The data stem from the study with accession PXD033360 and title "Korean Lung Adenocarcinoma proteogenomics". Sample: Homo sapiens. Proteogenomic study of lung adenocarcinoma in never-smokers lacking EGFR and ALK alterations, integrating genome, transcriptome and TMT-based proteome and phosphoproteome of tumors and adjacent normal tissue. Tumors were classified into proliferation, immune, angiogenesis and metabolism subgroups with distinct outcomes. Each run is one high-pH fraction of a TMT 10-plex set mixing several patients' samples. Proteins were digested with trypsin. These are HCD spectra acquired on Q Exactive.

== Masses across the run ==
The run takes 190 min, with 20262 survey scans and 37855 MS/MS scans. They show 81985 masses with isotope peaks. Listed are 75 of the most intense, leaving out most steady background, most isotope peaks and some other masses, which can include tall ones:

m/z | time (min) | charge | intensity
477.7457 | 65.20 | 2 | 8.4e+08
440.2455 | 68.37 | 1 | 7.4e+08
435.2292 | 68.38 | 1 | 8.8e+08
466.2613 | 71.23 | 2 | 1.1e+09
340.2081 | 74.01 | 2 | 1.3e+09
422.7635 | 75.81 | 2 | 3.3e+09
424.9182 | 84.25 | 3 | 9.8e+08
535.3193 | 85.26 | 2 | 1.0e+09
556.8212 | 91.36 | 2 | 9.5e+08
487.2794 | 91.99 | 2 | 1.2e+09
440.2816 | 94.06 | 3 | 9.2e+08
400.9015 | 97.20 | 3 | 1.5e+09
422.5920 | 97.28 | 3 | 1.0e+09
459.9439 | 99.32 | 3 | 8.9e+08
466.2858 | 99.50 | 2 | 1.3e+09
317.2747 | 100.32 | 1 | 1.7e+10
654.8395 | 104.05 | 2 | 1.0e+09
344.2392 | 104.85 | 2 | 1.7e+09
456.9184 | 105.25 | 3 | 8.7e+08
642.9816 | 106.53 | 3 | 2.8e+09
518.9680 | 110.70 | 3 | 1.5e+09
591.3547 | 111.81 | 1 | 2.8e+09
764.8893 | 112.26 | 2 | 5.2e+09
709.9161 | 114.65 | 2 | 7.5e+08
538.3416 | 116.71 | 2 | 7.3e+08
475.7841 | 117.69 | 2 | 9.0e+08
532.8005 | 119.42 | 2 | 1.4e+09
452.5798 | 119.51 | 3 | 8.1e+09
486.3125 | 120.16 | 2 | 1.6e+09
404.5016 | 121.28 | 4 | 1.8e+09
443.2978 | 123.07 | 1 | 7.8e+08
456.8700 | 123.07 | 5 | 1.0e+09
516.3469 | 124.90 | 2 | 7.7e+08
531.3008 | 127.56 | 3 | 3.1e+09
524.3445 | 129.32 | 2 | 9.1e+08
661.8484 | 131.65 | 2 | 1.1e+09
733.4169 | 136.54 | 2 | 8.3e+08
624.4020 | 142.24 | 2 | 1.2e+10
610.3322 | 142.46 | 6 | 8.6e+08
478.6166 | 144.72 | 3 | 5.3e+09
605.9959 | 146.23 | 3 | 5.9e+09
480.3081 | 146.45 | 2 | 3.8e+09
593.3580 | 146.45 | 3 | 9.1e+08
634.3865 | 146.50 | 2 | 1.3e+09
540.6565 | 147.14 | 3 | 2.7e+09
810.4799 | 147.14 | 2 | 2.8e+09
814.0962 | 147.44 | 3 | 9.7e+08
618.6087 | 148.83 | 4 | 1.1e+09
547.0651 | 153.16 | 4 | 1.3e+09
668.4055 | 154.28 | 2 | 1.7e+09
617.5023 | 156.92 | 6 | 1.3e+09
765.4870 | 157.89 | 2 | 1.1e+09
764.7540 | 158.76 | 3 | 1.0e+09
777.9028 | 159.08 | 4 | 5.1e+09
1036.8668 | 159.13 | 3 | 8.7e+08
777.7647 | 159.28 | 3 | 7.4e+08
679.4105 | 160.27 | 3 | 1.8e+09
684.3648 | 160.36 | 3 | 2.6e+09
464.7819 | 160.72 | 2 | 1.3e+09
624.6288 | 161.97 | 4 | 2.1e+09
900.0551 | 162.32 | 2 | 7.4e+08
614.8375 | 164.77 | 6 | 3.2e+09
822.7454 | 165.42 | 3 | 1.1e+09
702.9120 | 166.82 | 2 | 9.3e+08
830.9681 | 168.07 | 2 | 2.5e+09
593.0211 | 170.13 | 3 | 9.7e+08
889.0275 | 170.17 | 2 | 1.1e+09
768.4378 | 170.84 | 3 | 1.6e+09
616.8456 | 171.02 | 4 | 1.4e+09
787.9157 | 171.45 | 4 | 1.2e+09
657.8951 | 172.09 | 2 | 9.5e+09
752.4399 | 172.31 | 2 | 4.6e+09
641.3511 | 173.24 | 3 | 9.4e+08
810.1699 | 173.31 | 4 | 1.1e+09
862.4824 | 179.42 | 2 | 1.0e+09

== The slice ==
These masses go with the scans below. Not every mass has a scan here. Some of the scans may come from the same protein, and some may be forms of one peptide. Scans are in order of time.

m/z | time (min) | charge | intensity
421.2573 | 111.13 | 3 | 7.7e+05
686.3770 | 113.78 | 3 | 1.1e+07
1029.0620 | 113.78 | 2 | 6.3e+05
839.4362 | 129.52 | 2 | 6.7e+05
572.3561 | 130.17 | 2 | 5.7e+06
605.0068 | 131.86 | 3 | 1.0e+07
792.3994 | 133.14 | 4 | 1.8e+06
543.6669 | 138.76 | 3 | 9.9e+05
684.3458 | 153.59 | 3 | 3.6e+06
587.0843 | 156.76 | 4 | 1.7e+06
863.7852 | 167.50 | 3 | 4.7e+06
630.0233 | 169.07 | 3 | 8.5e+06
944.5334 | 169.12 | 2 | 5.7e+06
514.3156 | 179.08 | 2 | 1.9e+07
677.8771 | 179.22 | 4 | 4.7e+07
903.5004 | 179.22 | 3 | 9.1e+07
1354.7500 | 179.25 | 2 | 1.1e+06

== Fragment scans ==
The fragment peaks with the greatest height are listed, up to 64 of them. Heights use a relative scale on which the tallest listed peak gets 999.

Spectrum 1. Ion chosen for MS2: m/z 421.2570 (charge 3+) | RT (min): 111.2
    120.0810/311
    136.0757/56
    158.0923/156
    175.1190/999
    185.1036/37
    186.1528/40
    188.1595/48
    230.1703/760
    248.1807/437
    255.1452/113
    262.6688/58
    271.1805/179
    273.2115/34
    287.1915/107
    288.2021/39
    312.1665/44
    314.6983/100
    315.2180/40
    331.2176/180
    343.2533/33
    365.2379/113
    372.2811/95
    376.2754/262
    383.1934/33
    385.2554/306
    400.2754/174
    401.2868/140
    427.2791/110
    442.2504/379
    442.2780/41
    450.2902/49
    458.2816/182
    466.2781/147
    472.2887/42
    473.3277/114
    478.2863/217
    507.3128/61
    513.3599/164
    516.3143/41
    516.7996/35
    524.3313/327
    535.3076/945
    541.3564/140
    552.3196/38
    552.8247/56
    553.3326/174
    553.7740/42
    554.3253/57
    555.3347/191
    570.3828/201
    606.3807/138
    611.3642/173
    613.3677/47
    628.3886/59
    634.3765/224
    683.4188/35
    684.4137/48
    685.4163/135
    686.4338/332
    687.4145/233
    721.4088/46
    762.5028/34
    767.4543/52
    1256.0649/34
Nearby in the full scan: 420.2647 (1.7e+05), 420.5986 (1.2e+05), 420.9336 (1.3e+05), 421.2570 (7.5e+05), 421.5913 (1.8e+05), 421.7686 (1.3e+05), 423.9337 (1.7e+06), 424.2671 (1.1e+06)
Top hit: [TMT6plex]-TFGVSPLRR
Match probability: 0.99
What each peak is: y1 (175.1190) | y4 (541.3564) | y4^2+ (271.1805) | y5 (628.3886) | y5^2+ (314.6983) | y8^2+ (466.2781) | b1 (331.2176) | b2 (478.2863) | b3 (535.3076) | b4 (634.3765) | b5 (721.4088) | y1-17 (158.0923) | y3-17 (427.2791) | y4-17 (524.3313) | y4-17^2+ (262.6688) | y5-17 (611.3642) | y7-17 (767.4543) | a2 (450.2902) | a3 (507.3128) | a4 (606.3807) | imm. F (120.0810) | cleaved tag (230.1703)

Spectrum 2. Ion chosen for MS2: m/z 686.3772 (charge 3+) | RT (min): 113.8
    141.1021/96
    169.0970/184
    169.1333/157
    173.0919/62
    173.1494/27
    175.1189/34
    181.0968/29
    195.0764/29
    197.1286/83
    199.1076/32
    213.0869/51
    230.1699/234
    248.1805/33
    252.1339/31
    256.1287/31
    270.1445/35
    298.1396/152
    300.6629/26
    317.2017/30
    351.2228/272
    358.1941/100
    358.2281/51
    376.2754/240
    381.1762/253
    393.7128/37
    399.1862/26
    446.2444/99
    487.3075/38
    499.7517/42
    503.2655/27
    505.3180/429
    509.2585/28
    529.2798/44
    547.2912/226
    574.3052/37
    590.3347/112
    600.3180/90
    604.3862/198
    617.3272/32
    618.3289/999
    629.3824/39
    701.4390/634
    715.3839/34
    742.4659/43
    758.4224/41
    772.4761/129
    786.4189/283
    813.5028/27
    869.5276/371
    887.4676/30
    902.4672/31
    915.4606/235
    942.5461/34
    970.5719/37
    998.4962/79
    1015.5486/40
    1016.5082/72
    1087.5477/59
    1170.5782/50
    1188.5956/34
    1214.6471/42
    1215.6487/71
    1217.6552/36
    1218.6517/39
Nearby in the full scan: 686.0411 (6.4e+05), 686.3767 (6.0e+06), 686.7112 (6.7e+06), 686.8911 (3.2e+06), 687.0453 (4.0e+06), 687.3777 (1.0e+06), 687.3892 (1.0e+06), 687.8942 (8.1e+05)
Top hit: [TMT6plex]-SETAPAETATPAPVEK[TMT6plex]
Match probability: 0.99
What each peak is: y1 (376.2754) | y2 (505.3180) | y3 (604.3862) | y4 (701.4390) | y4^2+ (351.2228) | y5 (772.4761) | y6 (869.5276) | y7 (970.5719) | b1 (317.2017) | b2 (446.2444) | b3 (547.2912) | b4 (618.3289) | b5 (715.3839) | b6 (786.4189) | b7 (915.4606) | b8 (1016.5082) | b9 (1087.5477) | b10 (1188.5956) | y2-18 (487.3075) | b3-18 (529.2798) | b4-18 (600.3180) | b8-18 (998.4962) | b10-18 (1170.5782) | a4 (590.3347) | a6 (758.4224) | a7 (887.4676) | AP-28 internal (141.1021) | AP internal (169.0970) | PV-28 internal (169.1333) | TA internal (173.0919) | TP-18 internal (181.0968) | PV internal (197.1286) | TP internal (199.1076) | TAP-18 internal (252.1339) | TAP internal (270.1445) | PAE internal (298.1396) | ETAP internal (399.1862) | cleaved tag (230.1699)
Likely interfering peptide: [TMT6plex]-QLSALAEQQR (2+), giving y1 (175.1189) | b4 (629.3824) | b5 (742.4659) | b6 (813.5028) | y8 (902.4672) | b7 (942.5461) | y9 (1015.5486)

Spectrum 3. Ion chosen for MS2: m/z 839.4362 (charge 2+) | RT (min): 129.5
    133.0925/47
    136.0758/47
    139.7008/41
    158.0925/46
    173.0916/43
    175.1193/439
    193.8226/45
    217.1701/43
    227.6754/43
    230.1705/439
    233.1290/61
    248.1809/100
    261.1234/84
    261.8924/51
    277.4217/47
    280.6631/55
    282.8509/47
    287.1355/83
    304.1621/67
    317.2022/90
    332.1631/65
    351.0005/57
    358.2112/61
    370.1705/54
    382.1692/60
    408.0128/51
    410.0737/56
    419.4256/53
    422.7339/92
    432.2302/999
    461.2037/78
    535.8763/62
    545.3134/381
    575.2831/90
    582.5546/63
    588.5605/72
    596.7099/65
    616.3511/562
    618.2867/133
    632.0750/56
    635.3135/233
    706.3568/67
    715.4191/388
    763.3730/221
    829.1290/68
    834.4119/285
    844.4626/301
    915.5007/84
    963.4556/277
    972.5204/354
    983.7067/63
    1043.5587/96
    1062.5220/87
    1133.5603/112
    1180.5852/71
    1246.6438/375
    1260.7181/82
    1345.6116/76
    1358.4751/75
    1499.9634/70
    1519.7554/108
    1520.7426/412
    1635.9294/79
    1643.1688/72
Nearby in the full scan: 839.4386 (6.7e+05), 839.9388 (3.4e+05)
Top hit: [TMT6plex]-SDLAVEAGAPYAER
Match probability: 0.99
What each peak is: y1 (175.1193) | y2 (304.1621) | y5 (635.3135) | y6 (706.3568) | y7 (763.3730) | y8 (834.4119) | y9 (963.4556) | y10 (1062.5220) | y11 (1133.5603) | y12 (1246.6438) | b1 (317.2022) | b2 (432.2302) | b3 (545.3134) | b4 (616.3511) | b5 (715.4191) | b6 (844.4626) | b7 (915.5007) | b8 (972.5204) | b9 (1043.5587) | y1-17 (158.0925) | y2-17 (287.1355) | y5-17 (618.2867) | PY-28 internal (233.1290) | PY internal (261.1234) | APY internal (332.1631) | PYAE internal (461.2037) | imm. Y (136.0758) | cleaved tag (230.1705)

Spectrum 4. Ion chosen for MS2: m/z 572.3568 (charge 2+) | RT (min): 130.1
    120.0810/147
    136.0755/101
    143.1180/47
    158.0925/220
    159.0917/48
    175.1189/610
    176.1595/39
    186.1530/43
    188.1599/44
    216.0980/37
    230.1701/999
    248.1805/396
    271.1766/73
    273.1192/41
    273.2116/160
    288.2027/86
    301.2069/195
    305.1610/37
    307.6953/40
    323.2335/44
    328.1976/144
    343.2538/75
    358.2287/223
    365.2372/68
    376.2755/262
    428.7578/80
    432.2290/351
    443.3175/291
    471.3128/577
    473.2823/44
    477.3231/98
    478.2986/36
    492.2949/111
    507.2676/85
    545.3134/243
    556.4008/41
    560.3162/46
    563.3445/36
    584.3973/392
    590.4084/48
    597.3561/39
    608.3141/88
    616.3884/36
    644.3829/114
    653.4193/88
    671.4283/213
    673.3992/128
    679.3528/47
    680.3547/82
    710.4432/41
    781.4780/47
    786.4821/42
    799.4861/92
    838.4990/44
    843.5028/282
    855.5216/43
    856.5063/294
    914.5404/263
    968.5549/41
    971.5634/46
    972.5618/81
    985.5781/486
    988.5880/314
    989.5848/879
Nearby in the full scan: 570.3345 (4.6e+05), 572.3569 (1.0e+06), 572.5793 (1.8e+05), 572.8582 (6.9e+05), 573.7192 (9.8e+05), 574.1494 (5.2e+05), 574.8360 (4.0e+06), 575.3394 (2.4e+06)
Top hit: [TMT6plex]-AGILSQGLR
Match probability: 0.99
What each peak is: y1 (175.1189) | y2 (288.2027) | y4 (473.2823) | y5 (560.3162) | y6 (673.3992) | y7 (786.4821) | y8 (843.5028) | b1 (301.2069) | b2 (358.2287) | b3 (471.3128) | b4 (584.3973) | b5 (671.4283) | b6 (799.4861) | b7 (856.5063) | y1-17 (158.0925) | y2-17 (271.1766) | y3-17 (328.1976) | b5-18 (653.4193) | b6-18 (781.4780) | b7-18 (838.4990) | a1 (273.2116) | a3 (443.3175) | a4 (556.4008) | precursor-18^2+ (563.3445) | SQ internal (216.0980) | SQG internal (273.1192) | cleaved tag (230.1701)

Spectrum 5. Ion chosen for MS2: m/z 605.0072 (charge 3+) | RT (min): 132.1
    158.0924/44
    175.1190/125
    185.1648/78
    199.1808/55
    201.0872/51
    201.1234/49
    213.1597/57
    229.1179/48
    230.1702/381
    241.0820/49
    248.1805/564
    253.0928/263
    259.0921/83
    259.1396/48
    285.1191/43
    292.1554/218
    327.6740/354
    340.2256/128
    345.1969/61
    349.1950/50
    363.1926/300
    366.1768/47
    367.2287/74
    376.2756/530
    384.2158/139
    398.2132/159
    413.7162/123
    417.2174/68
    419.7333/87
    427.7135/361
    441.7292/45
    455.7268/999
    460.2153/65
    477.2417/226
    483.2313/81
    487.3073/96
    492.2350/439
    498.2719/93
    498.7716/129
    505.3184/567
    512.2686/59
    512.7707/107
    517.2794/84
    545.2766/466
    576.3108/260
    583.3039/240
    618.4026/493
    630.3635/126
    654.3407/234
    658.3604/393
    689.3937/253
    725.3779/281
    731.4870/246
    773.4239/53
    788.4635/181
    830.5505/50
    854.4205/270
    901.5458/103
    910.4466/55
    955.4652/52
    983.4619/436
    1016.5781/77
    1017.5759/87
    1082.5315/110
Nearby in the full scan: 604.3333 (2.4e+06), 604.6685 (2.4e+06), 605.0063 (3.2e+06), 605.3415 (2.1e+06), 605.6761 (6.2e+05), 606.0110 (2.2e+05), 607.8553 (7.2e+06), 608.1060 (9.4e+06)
Top hit: [TMT6plex]-HTDAAEEVLLEK[TMT6plex]
Match probability: 0.99
What each peak is: y1 (376.2756) | y2 (505.3184) | y3 (618.4026) | y4 (731.4870) | y5 (830.5505) | b1 (367.2287) | b3 (583.3039) | b3^2+ (292.1554) | b4 (654.3407) | b4^2+ (327.6740) | b5 (725.3779) | b5^2+ (363.1926) | b6 (854.4205) | b6^2+ (427.7135) | b7 (983.4619) | b7^2+ (492.2350) | b8 (1082.5315) | y2-18 (487.3073) | b7-18^2+ (483.2313) | a7 (955.4652) | VL-28 internal (185.1648) | AE internal (201.0872) | EV-28 internal (201.1234) | VL internal (213.1597) | EV internal (229.1179) | EE-18 internal (241.0820) | EE internal (259.0921) | cleaved tag (230.1702)

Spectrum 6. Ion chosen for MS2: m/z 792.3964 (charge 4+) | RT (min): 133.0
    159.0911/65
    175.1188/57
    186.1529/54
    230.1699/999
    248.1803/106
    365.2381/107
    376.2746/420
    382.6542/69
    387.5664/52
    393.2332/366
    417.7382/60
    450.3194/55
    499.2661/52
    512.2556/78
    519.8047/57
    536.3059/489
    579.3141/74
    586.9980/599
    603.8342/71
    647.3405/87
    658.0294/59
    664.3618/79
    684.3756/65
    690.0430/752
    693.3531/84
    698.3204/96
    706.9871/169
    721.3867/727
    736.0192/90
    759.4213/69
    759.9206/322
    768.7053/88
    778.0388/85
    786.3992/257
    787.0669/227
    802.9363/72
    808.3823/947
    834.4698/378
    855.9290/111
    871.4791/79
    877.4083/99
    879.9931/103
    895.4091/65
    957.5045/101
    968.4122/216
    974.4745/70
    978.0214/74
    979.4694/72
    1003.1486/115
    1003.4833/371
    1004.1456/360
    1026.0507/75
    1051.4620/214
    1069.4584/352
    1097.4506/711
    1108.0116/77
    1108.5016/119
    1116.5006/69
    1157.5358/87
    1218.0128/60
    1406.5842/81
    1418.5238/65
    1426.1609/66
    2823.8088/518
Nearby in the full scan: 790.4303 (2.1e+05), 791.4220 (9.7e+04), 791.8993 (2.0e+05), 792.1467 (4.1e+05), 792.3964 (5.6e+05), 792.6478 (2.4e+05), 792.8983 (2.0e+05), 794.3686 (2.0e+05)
Top hit: [TMT6plex]-YWNDC[Carbamidomethyl]EPPDSRRPSEIVIGQC[Carbamidomethyl]K[TMT6plex] at M+2
Match probability: 0.99
What each peak is: y1 (376.2746) | y2 (536.3059) | y3 (664.3618) | y4 (721.3867) | y5 (834.4698) | y5^2+ (417.7382) | y13^2+ (879.9931) | y13^3+ (586.9980) | y16^3+ (690.0430) | y18^3+ (786.3992) | b1 (393.2332) | b2 (579.3141) | b3 (693.3531) | b4 (808.3823) | b5 (968.4122) | b6 (1097.4506) | b9 (1406.5842) | b15^3+ (706.9871) | y3-17 (647.3405) | y13-17^2+ (871.4791) | y16-17^2+ (1026.0507) | b15-17^2+ (1051.4620) | b16-17^2+ (1108.0116) | b17-17^2+ (1157.5358) | a1 (365.2381) | a6 (1069.4584) | imm. W (159.0911) | cleaved tag (230.1699)

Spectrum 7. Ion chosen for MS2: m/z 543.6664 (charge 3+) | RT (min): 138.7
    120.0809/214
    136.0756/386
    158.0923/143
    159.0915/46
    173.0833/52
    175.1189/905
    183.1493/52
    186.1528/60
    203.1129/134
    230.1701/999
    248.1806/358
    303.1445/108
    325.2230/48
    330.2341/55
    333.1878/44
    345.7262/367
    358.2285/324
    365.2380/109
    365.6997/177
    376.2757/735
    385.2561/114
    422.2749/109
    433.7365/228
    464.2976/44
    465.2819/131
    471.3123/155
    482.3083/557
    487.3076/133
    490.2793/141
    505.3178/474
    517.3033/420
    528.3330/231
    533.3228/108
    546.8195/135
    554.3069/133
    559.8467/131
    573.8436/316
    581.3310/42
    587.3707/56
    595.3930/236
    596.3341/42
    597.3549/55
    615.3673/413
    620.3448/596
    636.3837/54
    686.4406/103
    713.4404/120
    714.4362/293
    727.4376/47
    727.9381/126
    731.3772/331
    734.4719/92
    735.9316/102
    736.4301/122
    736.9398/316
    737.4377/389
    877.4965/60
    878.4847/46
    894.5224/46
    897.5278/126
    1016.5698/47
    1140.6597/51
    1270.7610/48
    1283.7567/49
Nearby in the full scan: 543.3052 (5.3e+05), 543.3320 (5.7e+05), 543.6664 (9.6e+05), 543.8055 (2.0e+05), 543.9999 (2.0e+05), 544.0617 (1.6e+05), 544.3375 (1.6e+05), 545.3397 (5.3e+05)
Top hit: [TMT6plex]-QIGSVYRLPPLR at M+1
Match probability: 0.99
What each peak is: y1 (175.1189) | y3 (385.2561) | y4 (482.3083) | y5 (595.3930) | y11 (1270.7610) | b1 (358.2285) | b2 (471.3123) | b3 (528.3330) | b4 (615.3673) | b5 (714.4362) | b6 (877.4965) | b7^2+ (517.3033) | b8^2+ (573.8436) | b11^2+ (727.4376) | y1-17 (158.0923) | y4-18 (464.2976) | y4-17 (465.2819) | y6-17 (734.4719) | y7-17 (897.5278) | y10-17 (1140.6597) | b4-18 (597.3549) | b7-17 (1016.5698) | a1 (330.2341) | a4 (587.3707) | a5 (686.4406) | imm. Y (136.0756) | cleaved tag (230.1701) | b11^2+ M+1 (727.9381)

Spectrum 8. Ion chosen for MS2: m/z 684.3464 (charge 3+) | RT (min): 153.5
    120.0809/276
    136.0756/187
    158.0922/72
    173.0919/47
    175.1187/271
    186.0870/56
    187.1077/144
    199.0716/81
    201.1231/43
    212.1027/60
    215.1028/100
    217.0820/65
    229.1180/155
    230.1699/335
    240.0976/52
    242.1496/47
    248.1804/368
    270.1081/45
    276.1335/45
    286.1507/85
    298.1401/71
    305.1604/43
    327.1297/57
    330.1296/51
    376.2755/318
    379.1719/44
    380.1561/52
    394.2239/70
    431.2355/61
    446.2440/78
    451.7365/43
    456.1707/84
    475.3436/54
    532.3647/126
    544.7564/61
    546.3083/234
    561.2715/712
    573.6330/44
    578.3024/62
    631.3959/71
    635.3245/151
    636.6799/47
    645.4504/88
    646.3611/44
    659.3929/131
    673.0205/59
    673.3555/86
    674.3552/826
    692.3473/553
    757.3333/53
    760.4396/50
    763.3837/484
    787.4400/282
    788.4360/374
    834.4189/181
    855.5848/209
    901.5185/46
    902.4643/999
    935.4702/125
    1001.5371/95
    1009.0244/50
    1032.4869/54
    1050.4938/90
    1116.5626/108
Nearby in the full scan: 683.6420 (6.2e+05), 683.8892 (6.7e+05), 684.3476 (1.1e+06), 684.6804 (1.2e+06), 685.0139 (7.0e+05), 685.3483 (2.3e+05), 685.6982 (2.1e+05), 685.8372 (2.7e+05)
Top hit: [TMT6plex]-SEDLLDVDTAAGGFQQR
Match probability: 0.99
What each peak is: y1 (175.1187) | y3 (431.2355) | y4 (578.3024) | y5 (635.3245) | y6 (692.3473) | y7 (763.3837) | y8 (834.4189) | y9 (935.4702) | y10 (1050.4938) | b2 (446.2440) | b3 (561.2715) | b4 (674.3552) | b5 (787.4400) | b6 (902.4643) | b7 (1001.5371) | b8 (1116.5626) | y1-17 (158.0922) | y2-17 (286.1507) | y10-18 (1032.4869) | a4 (646.3611) | TA internal (173.0919) | AGG internal (186.0870) | DV-28 internal (187.1077) | DT-18 internal (199.0716) | DL-28 internal (201.1231) | DV internal (215.1028) | DT internal (217.0820) | DL internal (229.1180) | FQ internal (276.1335) | DVD internal (330.1296) | imm. F (120.0809) | cleaved tag (230.1699)

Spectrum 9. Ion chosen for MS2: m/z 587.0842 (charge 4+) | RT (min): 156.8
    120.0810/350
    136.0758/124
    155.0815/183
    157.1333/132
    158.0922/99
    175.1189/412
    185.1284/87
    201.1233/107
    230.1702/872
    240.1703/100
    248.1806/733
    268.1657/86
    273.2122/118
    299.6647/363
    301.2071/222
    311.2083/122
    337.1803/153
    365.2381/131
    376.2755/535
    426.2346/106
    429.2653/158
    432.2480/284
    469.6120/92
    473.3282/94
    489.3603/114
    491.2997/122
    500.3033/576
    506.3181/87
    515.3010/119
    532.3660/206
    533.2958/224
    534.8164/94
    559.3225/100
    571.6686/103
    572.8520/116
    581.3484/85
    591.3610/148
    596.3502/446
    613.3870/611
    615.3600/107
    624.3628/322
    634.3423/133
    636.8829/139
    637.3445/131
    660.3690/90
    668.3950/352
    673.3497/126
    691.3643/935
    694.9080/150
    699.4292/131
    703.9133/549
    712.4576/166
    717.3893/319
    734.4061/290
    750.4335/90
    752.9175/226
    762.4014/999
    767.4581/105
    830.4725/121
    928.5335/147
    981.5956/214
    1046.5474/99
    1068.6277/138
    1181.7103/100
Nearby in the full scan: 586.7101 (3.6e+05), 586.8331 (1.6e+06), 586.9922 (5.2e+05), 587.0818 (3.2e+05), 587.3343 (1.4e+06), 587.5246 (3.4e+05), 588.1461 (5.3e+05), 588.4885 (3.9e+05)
Top hit: no peptide assigned

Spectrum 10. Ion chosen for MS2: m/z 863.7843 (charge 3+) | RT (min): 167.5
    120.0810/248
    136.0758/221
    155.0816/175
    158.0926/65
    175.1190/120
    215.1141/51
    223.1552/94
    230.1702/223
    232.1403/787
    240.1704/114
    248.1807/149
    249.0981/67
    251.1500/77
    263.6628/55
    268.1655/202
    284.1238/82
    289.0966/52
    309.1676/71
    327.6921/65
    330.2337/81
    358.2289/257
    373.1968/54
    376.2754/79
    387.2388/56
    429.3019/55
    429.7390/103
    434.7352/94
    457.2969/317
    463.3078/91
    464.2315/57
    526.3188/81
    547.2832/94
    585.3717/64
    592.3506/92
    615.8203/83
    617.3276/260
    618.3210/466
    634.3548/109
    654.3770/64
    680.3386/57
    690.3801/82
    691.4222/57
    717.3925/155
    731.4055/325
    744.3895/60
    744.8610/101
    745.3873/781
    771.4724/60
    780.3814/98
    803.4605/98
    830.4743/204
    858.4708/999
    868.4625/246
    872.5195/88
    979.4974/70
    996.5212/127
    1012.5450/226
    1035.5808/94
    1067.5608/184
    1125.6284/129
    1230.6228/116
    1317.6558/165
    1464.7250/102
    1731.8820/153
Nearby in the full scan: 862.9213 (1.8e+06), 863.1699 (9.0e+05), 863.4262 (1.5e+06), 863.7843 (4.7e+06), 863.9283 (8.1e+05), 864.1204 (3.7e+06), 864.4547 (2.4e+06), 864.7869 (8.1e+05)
Top hit: [TMT6plex]-QVC[Carbamidomethyl]QLPGLFSYAQHIASIDGR
Match probability: 0.99
What each peak is: y1 (175.1190) | y2 (232.1403) | y5 (547.2832) | y6 (618.3210) | y7 (731.4055) | y8 (868.4625) | y8^2+ (434.7352) | y9 (996.5212) | y10 (1067.5608) | y11 (1230.6228) | y11^2+ (615.8203) | y12 (1317.6558) | y13 (1464.7250) | y16 (1731.8820) | b1 (358.2289) | b2 (457.2969) | b3 (617.3276) | b4 (745.3873) | b5 (858.4708) | b7 (1012.5450) | b8 (1125.6284) | y1-17 (158.0926) | y2-17 (215.1141) | y9-17 (979.4974) | a1 (330.2337) | a2 (429.3019) | a4 (717.3925) | a5 (830.4743) | PG internal (155.0816) | HI-28 internal (223.1552) | HI internal (251.1500) | LPG internal (268.1655) | C[Carbamidomethyl]Q internal (289.0966) | imm. F (120.0810) | imm. Y (136.0758) | cleaved tag (230.1702)

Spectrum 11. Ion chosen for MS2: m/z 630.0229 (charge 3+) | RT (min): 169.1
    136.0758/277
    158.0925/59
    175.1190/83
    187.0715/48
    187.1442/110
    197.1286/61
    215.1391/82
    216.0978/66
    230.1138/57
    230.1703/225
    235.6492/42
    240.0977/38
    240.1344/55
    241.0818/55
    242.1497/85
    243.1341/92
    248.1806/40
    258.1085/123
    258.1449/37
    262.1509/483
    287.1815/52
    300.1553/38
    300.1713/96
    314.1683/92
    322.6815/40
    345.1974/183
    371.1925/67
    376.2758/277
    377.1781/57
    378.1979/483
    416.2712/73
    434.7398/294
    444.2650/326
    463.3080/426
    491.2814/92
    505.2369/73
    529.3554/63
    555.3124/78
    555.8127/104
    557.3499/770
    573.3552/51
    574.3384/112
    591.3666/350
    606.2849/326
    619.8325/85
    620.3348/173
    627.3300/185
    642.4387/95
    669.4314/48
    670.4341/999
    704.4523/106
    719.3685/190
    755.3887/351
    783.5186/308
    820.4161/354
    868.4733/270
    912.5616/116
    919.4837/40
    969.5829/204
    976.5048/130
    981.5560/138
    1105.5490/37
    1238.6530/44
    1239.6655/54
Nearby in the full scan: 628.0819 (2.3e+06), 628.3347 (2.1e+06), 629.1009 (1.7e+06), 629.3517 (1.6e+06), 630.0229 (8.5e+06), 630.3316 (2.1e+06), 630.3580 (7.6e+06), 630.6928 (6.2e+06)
Top hit: [TMT6plex]-DVLLLEGVTLTQDSR
Match probability: 0.99
What each peak is: y1 (175.1190) | y2 (262.1509) | y3 (377.1781) | y4 (505.2369) | y5 (606.2849) | y6 (719.3685) | y7 (820.4161) | y8 (919.4837) | y9 (976.5048) | y10 (1105.5490) | b1 (345.1974) | b2 (444.2650) | b3 (557.3499) | b4 (670.4341) | b5 (783.5186) | b6 (912.5616) | b7 (969.5829) | y1-17 (158.0925) | a2 (416.2712) | a3 (529.3554) | a4 (642.4387) | EG internal (187.0715) | TL-28 internal (187.1442) | TL-18 internal (197.1286) | TL internal (215.1391) | TQ internal (230.1138) | GVT-18 internal (240.1344) | LE internal (243.1341) | GVT internal (258.1449) | LEG internal (300.1553) | cleaved tag (230.1703)

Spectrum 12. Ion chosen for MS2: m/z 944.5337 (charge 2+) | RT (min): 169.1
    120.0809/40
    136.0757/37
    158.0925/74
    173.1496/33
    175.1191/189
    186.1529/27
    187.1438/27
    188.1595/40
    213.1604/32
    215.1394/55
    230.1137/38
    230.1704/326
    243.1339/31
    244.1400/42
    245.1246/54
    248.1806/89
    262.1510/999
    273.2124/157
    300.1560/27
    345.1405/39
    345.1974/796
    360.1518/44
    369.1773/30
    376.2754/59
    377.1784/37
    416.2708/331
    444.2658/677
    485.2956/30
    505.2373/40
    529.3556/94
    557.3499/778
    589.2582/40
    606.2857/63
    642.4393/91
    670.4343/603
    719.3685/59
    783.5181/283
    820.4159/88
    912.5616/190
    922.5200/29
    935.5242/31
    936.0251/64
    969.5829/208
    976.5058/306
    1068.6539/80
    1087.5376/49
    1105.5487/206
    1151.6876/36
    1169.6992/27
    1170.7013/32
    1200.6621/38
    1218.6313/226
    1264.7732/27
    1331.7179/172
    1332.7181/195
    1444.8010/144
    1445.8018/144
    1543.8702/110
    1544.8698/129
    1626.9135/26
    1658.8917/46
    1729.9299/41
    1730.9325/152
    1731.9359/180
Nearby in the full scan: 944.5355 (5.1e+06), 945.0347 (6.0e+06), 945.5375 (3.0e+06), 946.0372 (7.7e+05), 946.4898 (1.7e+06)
The same neutral mass as scan 11, in a different charge state and at about the same time. Recurring here: scan 11's y2, y3, y4, y5, y6, y7, y9 and y10.
Top hit: [TMT6plex]-DVLLLEGVTLTQDSR
Match probability: 0.99
What each peak is: y1 (175.1191) | y2 (262.1510) | y3 (377.1784) | y4 (505.2373) | y5 (606.2857) | y6 (719.3685) | y7 (820.4159) | y9 (976.5058) | y10 (1105.5487) | y11 (1218.6313) | y12 (1331.7179) | y13 (1444.8010) | y14 (1543.8702) | b1 (345.1974) | b2 (444.2658) | b3 (557.3499) | b4 (670.4343) | b5 (783.5181) | b6 (912.5616) | b7 (969.5829) | b8 (1068.6539) | b9 (1169.6992) | b13 (1626.9135) | y1-17 (158.0925) | y2-18 (244.1400) | y2-17 (245.1246) | y3-17 (360.1518) | y5-17 (589.2582) | y10-18 (1087.5376) | b9-18 (1151.6876) | b10-18 (1264.7732) | a2 (416.2708) | a3 (529.3556) | a4 (642.4393) | precursor-18^2+ (935.5242) | precursor-17^2+ (936.0251) | TL-28 internal (187.1438) | VL internal (213.1604) | TL internal (215.1394) | TQ internal (230.1137) | LE internal (243.1339) | LEG internal (300.1560) | TQD internal (345.1405) | cleaved tag (230.1704) | b9 M+1 (1170.7013) | y12 M+1 (1332.7181) | y13 M+1 (1445.8018) | y14 M+1 (1544.8698)

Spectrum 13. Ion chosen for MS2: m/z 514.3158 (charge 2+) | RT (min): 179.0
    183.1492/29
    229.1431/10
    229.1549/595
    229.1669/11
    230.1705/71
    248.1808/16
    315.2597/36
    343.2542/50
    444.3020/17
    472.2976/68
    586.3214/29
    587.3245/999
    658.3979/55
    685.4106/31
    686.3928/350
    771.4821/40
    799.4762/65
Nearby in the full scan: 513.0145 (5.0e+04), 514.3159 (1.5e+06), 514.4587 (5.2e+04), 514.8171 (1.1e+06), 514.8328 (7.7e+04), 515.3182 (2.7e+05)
Top hit: no reliable match

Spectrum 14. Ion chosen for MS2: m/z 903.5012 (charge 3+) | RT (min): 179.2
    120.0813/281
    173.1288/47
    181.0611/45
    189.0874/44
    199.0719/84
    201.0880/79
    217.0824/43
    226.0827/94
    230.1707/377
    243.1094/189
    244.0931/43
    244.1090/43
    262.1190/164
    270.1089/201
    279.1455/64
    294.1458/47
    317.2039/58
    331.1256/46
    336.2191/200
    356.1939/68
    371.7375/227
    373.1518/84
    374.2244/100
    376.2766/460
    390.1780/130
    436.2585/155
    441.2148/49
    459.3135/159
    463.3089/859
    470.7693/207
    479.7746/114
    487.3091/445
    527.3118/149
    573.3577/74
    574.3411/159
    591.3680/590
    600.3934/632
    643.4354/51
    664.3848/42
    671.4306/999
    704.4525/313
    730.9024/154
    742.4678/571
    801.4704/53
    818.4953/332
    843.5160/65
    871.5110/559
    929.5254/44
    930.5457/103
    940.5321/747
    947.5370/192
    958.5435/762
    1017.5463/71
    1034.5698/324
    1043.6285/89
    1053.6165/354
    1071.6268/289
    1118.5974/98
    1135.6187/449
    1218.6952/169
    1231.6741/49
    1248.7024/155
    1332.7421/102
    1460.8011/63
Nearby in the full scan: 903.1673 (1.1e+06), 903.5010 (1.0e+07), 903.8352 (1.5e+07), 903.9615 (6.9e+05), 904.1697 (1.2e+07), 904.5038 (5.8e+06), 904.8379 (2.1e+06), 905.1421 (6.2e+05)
Top hit: [TMT6plex]-SGILAAESIFNQLTSENLQSK[TMT6plex]
Match probability: 0.99
What each peak is: y1 (376.2766) | y2 (463.3089) | y3 (591.3680) | y4 (704.4525) | y5 (818.4953) | y6 (947.5370) | y7 (1034.5698) | y8 (1135.6187) | y9 (1248.7024) | b1 (317.2039) | b2 (374.2244) | b3 (487.3091) | b4 (600.3934) | b5 (671.4306) | b6 (742.4678) | b7 (871.5110) | b8 (958.5435) | b9 (1071.6268) | b10 (1218.6952) | b11 (1332.7421) | b12 (1460.8011) | y3-18 (573.3577) | y3-17 (574.3411) | y5-17 (801.4704) | y6-18 (929.5254) | y7-17 (1017.5463) | y8-17 (1118.5974) | y9-17 (1231.6741) | b8-18 (940.5321) | b9-18 (1053.6165) | a3 (459.3135) | a5 (643.4354) | a7 (843.5160) | a8 (930.5457) | a9 (1043.6285) | TS internal (189.0874) | ES-18 internal (199.0719) | AE internal (201.0880) | ES internal (217.0824) | EN-18 internal (226.0827) | NQ internal (243.1094) | EN internal (244.0931) | FN internal (262.1190) | SEN internal (331.1256) | NQL internal (356.1939) | FNQ internal (390.1780) | imm. F (120.0813) | cleaved tag (230.1707)

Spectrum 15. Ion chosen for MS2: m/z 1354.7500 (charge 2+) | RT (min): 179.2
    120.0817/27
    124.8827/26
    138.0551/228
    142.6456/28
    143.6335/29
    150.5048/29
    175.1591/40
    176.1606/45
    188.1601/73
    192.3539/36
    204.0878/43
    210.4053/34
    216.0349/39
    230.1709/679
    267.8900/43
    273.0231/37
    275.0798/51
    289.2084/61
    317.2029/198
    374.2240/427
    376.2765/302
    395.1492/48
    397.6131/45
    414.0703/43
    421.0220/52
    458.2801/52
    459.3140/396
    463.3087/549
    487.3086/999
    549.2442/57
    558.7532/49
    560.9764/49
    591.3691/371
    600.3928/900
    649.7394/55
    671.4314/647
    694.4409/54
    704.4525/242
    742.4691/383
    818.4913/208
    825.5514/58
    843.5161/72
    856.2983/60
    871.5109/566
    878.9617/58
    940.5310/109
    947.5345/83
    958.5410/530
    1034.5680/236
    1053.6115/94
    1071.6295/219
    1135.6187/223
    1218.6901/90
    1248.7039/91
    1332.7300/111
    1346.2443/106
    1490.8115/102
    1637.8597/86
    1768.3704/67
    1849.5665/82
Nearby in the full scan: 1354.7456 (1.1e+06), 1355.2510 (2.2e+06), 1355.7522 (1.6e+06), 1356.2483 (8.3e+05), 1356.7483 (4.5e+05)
The same neutral mass as scan 14, at another charge and at about the same time. Shared peaks include that scan's y2, y3, y4, y5, y6, y7, y8 and y9.
Top hit: [TMT6plex]-SGILAAESIFNQLTSENLQSK[TMT6plex]
Match probability: 0.99
What each peak is: y1 (376.2765) | y2 (463.3087) | y3 (591.3691) | y4 (704.4525) | y5 (818.4913) | y6 (947.5345) | y7 (1034.5680) | y8 (1135.6187) | y9 (1248.7039) | y11 (1490.8115) | y12 (1637.8597) | b1 (317.2029) | b2 (374.2240) | b3 (487.3086) | b4 (600.3928) | b5 (671.4314) | b6 (742.4691) | b7 (871.5109) | b8 (958.5410) | b9 (1071.6295) | b10 (1218.6901) | b11 (1332.7300) | b8-18 (940.5310) | b9-18 (1053.6115) | a1 (289.2084) | a3 (459.3140) | a7 (843.5161) | precursor-17^2+ (1346.2443) | imm. F (120.0817) | cleaved tag (230.1709)

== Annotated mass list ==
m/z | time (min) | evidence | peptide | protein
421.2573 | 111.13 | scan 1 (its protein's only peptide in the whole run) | [TMT6plex]-TFGVSPLRR | KPLCE (rests on one peptide)
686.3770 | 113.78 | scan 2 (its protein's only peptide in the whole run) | [TMT6plex]-SETAPAETATPAPVEK[TMT6plex] | H1-5 (rests on one peptide)
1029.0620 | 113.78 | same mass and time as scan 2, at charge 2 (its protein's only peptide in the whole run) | [TMT6plex]-SETAPAETATPAPVEK[TMT6plex] | H1-5 (rests on one peptide)
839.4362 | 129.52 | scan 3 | [TMT6plex]-SDLAVEAGAPYAER | IGSF8
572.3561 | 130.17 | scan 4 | [TMT6plex]-AGILSQGLR | PARP1
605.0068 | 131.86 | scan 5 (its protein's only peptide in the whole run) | [TMT6plex]-HTDAAEEVLLEK[TMT6plex] | HIBCH (rests on one peptide)
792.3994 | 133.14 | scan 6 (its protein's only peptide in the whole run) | [TMT6plex]-YWNDC[Carbamidomethyl]EPPDSRRPSEIVIGQC[Carbamidomethyl]K[TMT6plex] at M+2 | HRG (rests on one peptide)
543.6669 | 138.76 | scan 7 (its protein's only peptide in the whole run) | [TMT6plex]-QIGSVYRLPPLR at M+1 | HRG (rests on one peptide)
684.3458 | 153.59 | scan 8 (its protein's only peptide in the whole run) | [TMT6plex]-SEDLLDVDTAAGGFQQR | FBXO3 (rests on one peptide)
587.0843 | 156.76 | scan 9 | unassigned | -
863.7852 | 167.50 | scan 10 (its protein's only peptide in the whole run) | [TMT6plex]-QVC[Carbamidomethyl]QLPGLFSYAQHIASIDGR | MTCH2 (rests on one peptide)
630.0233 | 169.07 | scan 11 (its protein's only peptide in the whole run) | [TMT6plex]-DVLLLEGVTLTQDSR | P3H3 (rests on one peptide)
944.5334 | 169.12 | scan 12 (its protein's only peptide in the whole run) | [TMT6plex]-DVLLLEGVTLTQDSR | P3H3 (rests on one peptide)
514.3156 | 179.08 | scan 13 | unassigned | -
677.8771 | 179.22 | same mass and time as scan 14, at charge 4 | [TMT6plex]-SGILAAESIFNQLTSENLQSK[TMT6plex] | ETFDH
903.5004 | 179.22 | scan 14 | [TMT6plex]-SGILAAESIFNQLTSENLQSK[TMT6plex] | ETFDH
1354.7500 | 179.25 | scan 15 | [TMT6plex]-SGILAAESIFNQLTSENLQSK[TMT6plex] | ETFDH

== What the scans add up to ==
- Scans 6 and 7: 2 peptides of Histidine-rich glycoprotein (HRG, P04196). These scans cover residues 85-106 and 454-465 of its 525 residues.